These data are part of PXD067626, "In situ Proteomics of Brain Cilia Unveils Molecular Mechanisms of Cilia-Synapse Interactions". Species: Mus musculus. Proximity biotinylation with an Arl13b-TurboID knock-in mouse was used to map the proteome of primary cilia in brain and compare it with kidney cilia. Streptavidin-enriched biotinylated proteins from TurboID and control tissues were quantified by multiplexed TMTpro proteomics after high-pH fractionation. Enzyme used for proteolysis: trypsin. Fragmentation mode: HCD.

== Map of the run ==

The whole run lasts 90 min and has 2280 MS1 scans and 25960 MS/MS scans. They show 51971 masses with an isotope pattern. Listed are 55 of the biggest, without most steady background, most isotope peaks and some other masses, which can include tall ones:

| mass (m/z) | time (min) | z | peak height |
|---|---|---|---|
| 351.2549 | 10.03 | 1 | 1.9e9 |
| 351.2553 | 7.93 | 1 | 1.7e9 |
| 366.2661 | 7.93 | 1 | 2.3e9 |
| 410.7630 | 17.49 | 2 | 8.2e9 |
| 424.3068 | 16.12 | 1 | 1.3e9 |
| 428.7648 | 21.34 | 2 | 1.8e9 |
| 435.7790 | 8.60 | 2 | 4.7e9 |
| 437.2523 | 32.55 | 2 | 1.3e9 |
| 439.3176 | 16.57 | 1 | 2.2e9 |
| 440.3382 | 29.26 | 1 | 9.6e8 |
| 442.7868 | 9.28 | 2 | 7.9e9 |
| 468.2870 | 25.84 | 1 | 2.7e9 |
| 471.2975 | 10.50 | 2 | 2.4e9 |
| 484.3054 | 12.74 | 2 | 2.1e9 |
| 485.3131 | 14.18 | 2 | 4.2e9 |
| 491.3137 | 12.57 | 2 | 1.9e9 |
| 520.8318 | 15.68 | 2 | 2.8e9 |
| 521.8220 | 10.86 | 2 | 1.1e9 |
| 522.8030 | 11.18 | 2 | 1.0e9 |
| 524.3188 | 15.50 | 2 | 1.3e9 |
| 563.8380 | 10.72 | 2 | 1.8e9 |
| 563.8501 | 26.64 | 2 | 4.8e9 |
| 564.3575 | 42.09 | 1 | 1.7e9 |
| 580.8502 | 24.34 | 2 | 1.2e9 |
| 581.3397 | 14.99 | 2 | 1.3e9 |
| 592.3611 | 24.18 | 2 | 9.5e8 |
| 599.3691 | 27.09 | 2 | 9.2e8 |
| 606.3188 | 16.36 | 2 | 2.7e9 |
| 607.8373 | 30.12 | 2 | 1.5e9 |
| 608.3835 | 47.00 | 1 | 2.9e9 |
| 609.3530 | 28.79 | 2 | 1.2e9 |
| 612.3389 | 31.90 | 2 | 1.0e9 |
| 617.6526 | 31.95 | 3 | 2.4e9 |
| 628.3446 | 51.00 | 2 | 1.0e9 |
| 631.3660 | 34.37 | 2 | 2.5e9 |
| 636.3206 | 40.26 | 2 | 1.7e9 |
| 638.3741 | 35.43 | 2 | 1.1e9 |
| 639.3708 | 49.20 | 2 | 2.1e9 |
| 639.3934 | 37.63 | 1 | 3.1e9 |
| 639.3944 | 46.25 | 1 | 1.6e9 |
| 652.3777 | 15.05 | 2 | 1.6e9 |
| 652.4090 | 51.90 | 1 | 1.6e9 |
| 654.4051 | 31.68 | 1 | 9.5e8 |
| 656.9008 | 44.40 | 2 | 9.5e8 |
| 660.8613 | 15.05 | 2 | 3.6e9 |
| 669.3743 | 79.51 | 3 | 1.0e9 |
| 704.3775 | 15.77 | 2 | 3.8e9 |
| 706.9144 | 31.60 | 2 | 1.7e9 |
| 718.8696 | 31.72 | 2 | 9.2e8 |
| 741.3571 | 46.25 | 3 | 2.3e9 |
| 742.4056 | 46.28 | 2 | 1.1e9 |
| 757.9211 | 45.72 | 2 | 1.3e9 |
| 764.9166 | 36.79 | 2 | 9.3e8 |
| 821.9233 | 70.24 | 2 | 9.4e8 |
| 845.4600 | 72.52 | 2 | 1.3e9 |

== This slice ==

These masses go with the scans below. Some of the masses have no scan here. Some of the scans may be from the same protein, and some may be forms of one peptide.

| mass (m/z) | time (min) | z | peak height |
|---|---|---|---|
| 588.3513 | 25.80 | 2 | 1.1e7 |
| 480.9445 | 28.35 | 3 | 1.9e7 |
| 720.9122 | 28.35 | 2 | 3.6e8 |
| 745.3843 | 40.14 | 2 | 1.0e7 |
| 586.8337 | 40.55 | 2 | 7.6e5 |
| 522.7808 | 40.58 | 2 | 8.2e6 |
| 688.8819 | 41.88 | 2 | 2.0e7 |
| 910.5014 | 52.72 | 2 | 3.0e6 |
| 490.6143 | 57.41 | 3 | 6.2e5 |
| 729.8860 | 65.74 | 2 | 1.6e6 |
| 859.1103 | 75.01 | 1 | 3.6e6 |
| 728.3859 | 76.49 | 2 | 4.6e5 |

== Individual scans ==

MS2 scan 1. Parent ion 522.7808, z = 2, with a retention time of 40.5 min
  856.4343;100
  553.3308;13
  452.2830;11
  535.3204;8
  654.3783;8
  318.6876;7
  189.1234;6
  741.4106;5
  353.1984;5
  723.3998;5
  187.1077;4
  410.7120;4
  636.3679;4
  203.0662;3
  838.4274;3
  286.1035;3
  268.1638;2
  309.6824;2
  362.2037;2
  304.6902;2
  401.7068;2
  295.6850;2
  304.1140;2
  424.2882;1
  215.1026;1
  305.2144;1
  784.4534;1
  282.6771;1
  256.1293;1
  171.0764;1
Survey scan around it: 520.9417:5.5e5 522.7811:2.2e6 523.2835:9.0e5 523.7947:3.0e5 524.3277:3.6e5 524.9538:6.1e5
Peak assignments:
mz,ion
187.1077,internal DV-CO
189.1234,y2
203.0662,internal SD
215.1026,internal DV
286.1035,internal TSD-H2O
304.1140,internal TSD
305.2144,whole tag
424.2882,a1
452.2830,b1
535.3204,b2-H2O
553.3308,b2
636.3679,b3-H2O
654.3783,b3
723.3998,b4-H2O
741.4106,b4
838.4274,b5-H2O
856.4343,b5
Best candidate: (tmtpro)-FTTSDVA [98%]
Protein: Hexokinase-1 (Hk1, P17710) (or a close relative)

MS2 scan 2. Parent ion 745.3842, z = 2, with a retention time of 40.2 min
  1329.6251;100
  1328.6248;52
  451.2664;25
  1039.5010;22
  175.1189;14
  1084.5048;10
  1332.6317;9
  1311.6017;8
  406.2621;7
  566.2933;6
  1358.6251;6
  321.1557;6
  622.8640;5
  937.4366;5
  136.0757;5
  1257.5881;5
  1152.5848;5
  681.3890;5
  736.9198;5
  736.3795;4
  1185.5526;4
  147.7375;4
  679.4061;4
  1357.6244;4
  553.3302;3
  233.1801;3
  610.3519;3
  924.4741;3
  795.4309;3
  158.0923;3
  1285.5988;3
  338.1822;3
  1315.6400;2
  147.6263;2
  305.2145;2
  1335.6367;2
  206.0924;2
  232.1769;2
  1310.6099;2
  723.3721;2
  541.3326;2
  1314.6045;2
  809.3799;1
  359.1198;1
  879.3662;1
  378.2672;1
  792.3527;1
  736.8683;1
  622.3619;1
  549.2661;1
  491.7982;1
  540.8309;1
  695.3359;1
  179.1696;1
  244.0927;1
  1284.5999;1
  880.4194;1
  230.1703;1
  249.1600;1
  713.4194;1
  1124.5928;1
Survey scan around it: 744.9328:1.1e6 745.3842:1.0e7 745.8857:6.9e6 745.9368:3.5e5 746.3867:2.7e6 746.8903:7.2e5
Peak assignments:
mz,ion
136.0757,immonium Y
158.0923,y1-NH3
175.1189,y1
305.2145,whole tag
321.1557,y2-NH3
338.1822,y2
359.1198,internal NED
378.2672,a1
406.2621,b1
451.2664,y3
549.2661,y4-NH3
553.3302,b2
566.2933,y4
610.3519,b3
681.3890,b4
695.3359,y5
736.3795,precursor-H2O++
736.8683,precursor-NH3++
792.3527,y6-NH3
795.4309,b5
809.3799,y6
880.4194,y7
924.4741,b6
937.4366,y8
1039.5010,b7
1084.5048,y9
1124.5928,a8
1152.5848,b8
1315.6400,b9
Best candidate: (tmtpro)-TFGANEDIYR [99%]
Protein: FRY like transcription coactivator (Fryl, F8VQ05)

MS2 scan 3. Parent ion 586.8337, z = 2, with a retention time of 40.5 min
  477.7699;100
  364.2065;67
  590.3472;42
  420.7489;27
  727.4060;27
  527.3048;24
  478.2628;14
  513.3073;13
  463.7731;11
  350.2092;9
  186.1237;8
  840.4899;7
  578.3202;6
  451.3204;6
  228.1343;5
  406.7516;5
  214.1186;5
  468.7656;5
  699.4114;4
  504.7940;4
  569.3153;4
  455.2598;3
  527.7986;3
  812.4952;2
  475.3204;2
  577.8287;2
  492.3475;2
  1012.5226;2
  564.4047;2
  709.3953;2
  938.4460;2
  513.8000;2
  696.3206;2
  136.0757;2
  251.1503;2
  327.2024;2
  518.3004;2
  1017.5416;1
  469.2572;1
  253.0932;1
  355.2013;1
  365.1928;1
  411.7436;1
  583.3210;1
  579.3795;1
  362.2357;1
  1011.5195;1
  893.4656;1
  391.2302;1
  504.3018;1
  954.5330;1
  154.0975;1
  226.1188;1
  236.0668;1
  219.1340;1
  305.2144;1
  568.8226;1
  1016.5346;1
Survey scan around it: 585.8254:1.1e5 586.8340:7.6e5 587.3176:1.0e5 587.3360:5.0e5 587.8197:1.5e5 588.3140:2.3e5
Peak assignments:
mz,ion
186.1237,internal NV-CO
214.1186,internal NV
219.1340,y2
228.1343,internal LN
251.1503,internal HL
253.0932,internal DH
305.2144,whole tag
327.2024,internal LNV
355.2013,b4-H2O++
362.2357,b1
364.2065,b4++
365.1928,internal HLN
411.7436,b5-H2O++
420.7489,b5++
468.7656,b6-H2O++
469.2572,b6-NH3++
475.3204,b2
477.7699,b6++
518.3004,b7-H2O++
527.3048,b7++
577.8287,precursor-H2O++
578.3202,precursor-NH3++
583.3210,y5
590.3472,b3
699.4114,a4
709.3953,b4-H2O
727.4060,b4
812.4952,a5
840.4899,b5
954.5330,b6
Best candidate: (tmtpro)-GLDHLNVT [99%]
Protein: Hexokinase-1 (Hk1, P17710)

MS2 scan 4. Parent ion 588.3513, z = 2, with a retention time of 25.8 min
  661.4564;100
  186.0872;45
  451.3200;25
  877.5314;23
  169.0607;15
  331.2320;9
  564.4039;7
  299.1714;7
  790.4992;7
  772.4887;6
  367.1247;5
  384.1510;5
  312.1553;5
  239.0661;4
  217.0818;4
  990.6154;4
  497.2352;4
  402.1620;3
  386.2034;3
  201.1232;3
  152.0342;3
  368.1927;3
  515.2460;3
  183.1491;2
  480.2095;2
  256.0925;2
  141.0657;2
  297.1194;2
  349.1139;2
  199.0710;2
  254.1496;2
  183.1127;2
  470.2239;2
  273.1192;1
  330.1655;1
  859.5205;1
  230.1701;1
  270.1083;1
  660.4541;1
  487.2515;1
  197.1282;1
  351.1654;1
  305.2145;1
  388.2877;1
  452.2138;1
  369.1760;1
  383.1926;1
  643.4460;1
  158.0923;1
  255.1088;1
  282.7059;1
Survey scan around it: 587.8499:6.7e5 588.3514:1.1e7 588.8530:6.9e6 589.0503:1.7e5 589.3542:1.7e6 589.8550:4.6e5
Peak assignments:
mz,ion
158.0923,a2
169.0607,b2-NH3
183.1127,internal IS-H2O
186.0872,b2
199.0710,internal SE-H2O
201.1232,internal IS
217.0818,internal SE
299.1714,b3
305.2145,whole tag
312.1553,internal ISE-H2O
330.1655,internal ISE
368.1927,b4-H2O
369.1760,b4-NH3
386.2034,b4
451.3200,y1
487.2515,a5
497.2352,b5-H2O
515.2460,b5
564.4039,y2
643.4460,y3-H2O
661.4564,y3
772.4887,y4-H2O
790.4992,y4
859.5205,y5-H2O
877.5314,y5
990.6154,y6
Best candidate: GQISEPLK(tmtpro) [99%]
Protein: Hexokinase-1 (Hk1, P17710)

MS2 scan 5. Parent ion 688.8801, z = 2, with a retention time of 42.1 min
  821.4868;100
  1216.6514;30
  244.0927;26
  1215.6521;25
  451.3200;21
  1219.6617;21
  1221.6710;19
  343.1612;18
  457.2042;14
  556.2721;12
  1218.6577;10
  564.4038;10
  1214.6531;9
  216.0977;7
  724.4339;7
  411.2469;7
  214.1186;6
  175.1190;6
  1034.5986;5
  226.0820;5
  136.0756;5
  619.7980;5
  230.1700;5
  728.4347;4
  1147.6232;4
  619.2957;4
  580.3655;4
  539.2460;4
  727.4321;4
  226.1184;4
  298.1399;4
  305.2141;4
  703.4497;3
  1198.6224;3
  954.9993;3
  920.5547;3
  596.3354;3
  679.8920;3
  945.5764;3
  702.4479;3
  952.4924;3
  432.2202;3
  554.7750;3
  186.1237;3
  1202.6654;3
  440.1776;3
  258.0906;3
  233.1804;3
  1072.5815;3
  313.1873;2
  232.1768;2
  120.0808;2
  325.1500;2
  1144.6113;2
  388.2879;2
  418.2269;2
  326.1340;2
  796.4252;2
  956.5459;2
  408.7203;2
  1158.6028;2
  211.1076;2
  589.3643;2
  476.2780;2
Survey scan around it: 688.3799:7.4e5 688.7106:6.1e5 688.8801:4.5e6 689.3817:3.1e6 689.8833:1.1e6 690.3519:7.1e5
Peak assignments:
mz,ion
186.1237,internal VN-CO
214.1186,internal VN
216.0977,a2
226.0820,b2-H2O
244.0927,b2
258.0906,internal PC(cam)
305.2141,whole tag
313.1873,internal VNV
325.1500,b3-H2O
326.1340,b3-NH3
343.1612,b3
411.2469,y4++
440.1776,b4-NH3
451.3200,y1
457.2042,b4
539.2460,b5-NH3
556.2721,b5
564.4038,y2
724.4339,y3
821.4868,y4
920.5547,y5
1034.5986,y6
Best candidate: NEVNVPC(cam)LK(tmtpro) [99%]
Protein: FRY like transcription coactivator (Fryl, F8VQ05)

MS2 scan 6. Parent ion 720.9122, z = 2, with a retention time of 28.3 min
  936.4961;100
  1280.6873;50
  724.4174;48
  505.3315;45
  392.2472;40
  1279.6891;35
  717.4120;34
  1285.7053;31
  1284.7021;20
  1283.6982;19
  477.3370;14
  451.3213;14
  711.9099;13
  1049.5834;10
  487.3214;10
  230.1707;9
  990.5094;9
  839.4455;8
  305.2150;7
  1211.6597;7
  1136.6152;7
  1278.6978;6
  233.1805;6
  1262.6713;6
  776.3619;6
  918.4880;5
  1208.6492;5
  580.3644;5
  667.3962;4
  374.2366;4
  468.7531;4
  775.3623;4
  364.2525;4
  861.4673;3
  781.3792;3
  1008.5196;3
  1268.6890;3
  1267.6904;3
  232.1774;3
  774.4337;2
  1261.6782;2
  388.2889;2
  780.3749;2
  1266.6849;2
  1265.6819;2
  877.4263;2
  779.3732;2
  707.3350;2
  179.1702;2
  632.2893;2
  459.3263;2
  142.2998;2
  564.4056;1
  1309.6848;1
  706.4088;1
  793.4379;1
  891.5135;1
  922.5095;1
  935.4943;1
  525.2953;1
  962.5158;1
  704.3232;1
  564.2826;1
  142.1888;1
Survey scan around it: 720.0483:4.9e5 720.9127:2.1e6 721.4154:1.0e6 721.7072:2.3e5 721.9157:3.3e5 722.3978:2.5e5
Peak assignments:
mz,ion
305.2150,whole tag
364.2525,a1
392.2472,b1
451.3213,y1
468.7531,y6++
477.3370,a2
487.3214,b2-H2O
505.3315,b2
525.2953,y7++
580.3644,y2
667.3962,y3
706.4088,y4-H2O
711.9099,precursor-H2O++
717.4120,b4
724.4174,y4
774.4337,b5
839.4455,y5
861.4673,b6
918.4880,y6-H2O
936.4961,y6
962.5158,a7
990.5094,b7
1049.5834,y7
Best candidate: (tmtpro)-SIPDGSEK(tmtpro) [99%]
Protein: Hexokinase-1 (Hk1, P17710)

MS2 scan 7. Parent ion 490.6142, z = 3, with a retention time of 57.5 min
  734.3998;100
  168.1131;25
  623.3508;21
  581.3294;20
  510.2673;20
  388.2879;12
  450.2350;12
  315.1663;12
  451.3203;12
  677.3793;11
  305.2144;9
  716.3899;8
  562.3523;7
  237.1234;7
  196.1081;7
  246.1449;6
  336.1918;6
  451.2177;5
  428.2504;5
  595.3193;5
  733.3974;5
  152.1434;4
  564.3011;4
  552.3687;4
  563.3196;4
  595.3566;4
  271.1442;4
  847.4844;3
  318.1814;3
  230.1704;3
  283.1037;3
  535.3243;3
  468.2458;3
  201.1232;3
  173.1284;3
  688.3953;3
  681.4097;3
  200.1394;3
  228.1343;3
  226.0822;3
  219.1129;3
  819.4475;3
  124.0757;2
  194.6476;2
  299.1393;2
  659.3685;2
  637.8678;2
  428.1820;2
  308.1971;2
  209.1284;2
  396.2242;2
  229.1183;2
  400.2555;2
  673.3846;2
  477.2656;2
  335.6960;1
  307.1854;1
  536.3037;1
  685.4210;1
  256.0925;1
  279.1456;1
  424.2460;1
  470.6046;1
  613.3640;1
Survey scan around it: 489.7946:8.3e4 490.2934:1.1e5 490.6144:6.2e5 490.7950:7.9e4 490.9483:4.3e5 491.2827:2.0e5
Peak assignments: no assignments
Best candidate: no peptide assigned

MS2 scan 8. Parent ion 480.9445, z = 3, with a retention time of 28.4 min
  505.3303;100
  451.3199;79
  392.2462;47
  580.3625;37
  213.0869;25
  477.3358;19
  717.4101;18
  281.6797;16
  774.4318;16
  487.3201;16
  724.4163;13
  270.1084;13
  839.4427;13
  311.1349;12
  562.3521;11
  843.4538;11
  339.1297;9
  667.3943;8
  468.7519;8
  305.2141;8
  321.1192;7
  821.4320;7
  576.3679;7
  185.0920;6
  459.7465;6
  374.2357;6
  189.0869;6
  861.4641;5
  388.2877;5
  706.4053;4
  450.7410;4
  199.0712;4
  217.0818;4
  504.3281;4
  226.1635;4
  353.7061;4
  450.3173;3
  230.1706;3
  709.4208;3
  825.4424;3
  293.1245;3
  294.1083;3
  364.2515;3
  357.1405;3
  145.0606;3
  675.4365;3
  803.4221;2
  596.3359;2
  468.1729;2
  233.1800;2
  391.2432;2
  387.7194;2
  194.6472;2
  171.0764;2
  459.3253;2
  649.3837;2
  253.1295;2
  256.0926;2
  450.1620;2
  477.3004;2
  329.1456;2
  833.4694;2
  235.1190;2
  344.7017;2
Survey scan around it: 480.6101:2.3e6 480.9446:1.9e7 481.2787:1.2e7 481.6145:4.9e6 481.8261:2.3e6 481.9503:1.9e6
The same neutral mass as scan 6, at another charge and at about the same time. Shared peaks include that scan's b5, b6, y1, y2, y3, y4, y5 and y6++.
Peak assignments:
mz,ion
145.0606,internal GS
185.0920,internal PD-CO
189.0869,internal SE-CO
199.0712,internal SE-H2O
213.0869,internal PD
217.0818,internal SE
226.1635,y1++
270.1084,internal PDG
281.6797,y2-H2O++
305.2141,whole tag
353.7061,y4-H2O++
357.1405,internal PDGS
364.2515,a1
392.2462,b1
451.3199,y1
459.7465,y6-H2O++
468.7519,y6++
477.3358,a2
487.3201,b2-H2O
505.3303,b2
562.3521,y2-H2O
580.3625,y2
649.3837,y3-H2O
667.3943,y3
706.4053,y4-H2O
717.4101,b4
724.4163,y4
774.4318,b5
821.4320,y5-H2O
833.4694,a6
839.4427,y5
843.4538,b6-H2O
861.4641,b6
Best candidate: (tmtpro)-SIPDGSEK(tmtpro) [99%]
Protein: Hexokinase-1 (Hk1, P17710)

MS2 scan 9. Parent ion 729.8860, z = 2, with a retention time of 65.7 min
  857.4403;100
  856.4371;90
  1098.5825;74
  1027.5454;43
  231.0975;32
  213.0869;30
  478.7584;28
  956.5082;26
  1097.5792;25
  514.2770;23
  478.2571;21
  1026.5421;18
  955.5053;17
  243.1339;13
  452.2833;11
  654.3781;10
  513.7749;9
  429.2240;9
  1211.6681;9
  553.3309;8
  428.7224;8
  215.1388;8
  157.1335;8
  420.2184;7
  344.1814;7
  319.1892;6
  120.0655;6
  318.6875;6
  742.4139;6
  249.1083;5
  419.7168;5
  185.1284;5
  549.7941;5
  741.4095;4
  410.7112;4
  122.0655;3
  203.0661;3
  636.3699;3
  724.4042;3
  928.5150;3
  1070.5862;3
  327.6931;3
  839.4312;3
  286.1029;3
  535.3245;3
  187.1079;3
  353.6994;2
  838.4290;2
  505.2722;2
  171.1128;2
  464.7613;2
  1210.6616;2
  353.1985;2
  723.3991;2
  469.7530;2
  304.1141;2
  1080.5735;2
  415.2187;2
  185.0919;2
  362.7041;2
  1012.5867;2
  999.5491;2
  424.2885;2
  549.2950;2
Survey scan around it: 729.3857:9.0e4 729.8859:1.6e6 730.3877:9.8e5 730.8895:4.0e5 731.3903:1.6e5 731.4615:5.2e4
Compared with scan 1, the neutral mass is about 414.21 Da heavier. Shared peaks include scan 1's b1, b2, b3, b4 and b5.
Peak assignments:
mz,ion
120.0655,y1
231.0975,y2-H2O
249.1083,y2
286.1029,internal TSD-H2O
304.1141,internal TSD
344.1814,y3-H2O
415.2187,y4-H2O
424.2885,a1
452.2833,b1
535.3245,b2-H2O
553.3309,b2
636.3699,b3-H2O
654.3781,b3
723.3991,b4-H2O
741.4095,b4
838.4290,b5-H2O
839.4312,b5-H2O 13C
856.4371,b5
955.5053,b6
1026.5421,b7
1097.5792,b8
1210.6616,b9
Best candidate: (tmtpro)-FTTSDVAAIET [99%]
Protein: Hexokinase-1 (Hk1, P17710)

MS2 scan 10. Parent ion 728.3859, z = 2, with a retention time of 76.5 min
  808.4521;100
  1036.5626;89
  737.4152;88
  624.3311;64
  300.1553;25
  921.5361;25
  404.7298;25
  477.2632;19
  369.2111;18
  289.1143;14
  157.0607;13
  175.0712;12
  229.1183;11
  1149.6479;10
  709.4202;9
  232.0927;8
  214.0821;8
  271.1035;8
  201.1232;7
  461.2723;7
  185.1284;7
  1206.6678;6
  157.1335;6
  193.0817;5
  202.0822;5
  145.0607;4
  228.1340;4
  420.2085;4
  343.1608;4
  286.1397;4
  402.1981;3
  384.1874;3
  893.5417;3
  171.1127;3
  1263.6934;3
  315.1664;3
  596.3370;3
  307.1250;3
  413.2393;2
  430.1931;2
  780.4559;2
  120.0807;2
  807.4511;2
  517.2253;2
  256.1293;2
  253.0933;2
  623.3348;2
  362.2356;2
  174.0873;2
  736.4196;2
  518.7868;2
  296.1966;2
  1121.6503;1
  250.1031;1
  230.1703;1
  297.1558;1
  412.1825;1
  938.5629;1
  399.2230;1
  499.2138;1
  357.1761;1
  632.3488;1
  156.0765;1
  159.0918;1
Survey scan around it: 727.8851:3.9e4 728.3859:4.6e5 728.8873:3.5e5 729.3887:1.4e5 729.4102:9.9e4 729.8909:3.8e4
Peak assignments:
mz,ion
120.0807,immonium F
145.0607,internal GS
157.1335,internal IA-CO
171.1127,internal LG
175.0712,y2-H2O
185.1284,internal IA
193.0817,y2
201.1232,internal LD-CO
202.0822,internal GGS
228.1340,internal LGG
229.1183,internal LD
232.0927,y3-H2O
250.1031,y3
286.1397,internal DLG
289.1143,y4-H2O
300.1553,internal ALD
307.1250,y4
315.1664,internal LGGS
343.1608,internal DLGG
362.2356,b1
399.2230,internal LDLG
402.1981,y5-H2O
413.2393,internal IALD
420.2085,y5
477.2632,b2
517.2253,y6-H2O
596.3370,a3
624.3311,b3
709.4202,a4
737.4152,b4
780.4559,a5
808.4521,b5
893.5417,a6
921.5361,b6
1036.5626,b7
1121.6503,a8
1149.6479,b8
1206.6678,b9
1263.6934,b10
Best candidate: (tmtpro)-GDFIALDLGGSS [99%]
Protein: Hexokinase-1 (Hk1, P17710)

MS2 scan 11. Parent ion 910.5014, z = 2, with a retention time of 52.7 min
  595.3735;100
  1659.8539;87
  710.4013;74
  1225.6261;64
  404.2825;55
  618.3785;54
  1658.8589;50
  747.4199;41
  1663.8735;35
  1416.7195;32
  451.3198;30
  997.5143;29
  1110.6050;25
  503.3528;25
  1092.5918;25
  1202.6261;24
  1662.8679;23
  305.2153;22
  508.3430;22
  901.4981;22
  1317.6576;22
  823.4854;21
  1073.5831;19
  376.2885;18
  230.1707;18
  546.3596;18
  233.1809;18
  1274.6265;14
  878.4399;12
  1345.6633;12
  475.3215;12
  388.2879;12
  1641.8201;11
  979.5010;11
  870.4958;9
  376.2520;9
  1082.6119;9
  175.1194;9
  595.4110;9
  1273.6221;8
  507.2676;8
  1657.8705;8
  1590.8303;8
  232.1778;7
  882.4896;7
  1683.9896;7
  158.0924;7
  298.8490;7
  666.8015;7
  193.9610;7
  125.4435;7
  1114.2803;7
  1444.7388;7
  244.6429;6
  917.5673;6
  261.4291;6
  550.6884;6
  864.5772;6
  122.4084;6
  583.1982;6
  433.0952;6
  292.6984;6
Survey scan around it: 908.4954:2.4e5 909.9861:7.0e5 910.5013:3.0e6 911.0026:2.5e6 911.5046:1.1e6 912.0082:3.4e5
Peak assignments:
mz,ion
305.2153,whole tag
376.2885,a1
404.2825,b1
451.3198,y1
503.3528,b2
508.3430,y2
595.3735,y3
618.3785,b3
710.4013,y4
747.4199,b4
823.4854,y5
901.4981,precursor-H2O++
979.5010,b6-H2O
997.5143,b6
1073.5831,y7
1082.6119,a7
1092.5918,b7-H2O
1110.6050,b7
1202.6261,y8
1225.6261,b8
1317.6576,y9
1416.7195,y10
Best candidate: (tmtpro)-VVDEYSLN(deam)SGK(tmtpro) [99%]
Protein: Hexokinase-1 (Hk1, P17710)

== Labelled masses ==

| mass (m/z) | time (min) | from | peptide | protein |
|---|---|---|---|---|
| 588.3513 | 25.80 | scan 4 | GQISEPLK(tmtpro) | Hk1 |
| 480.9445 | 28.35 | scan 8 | (tmtpro)-SIPDGSEK(tmtpro) | Hk1 |
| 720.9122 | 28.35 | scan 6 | (tmtpro)-SIPDGSEK(tmtpro) | Hk1 |
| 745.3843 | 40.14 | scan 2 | (tmtpro)-TFGANEDIYR | Fryl |
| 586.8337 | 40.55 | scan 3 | (tmtpro)-GLDHLNVT | Hk1 |
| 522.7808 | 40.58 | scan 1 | (tmtpro)-FTTSDVA | Hk1 (or a close relative) |
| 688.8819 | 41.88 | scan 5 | NEVNVPC(cam)LK(tmtpro) | Fryl |
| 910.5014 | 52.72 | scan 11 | (tmtpro)-VVDEYSLN(deam)SGK(tmtpro) | Hk1 |
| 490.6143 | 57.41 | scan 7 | unassigned | - |
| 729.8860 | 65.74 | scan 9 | (tmtpro)-FTTSDVAAIET | Hk1 |
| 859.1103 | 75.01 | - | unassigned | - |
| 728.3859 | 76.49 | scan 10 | (tmtpro)-GDFIALDLGGSS | Hk1 |

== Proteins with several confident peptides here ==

- Scans 1, 3, 4, 6, 8, 9, 10 and 11: 7 peptides of Hexokinase-1 (Hk1, P17710). These scans cover residues 126-145, 390-400, 784-794, 826-833 and 906-913 of its 974 residues. 1 of the peptides could also come from a close relative.
- Scans 2 and 5: 2 peptides of FRY like transcription coactivator (Fryl, F8VQ05). These scans cover residues 282-290 and 2806-2815 of its 3007 residues.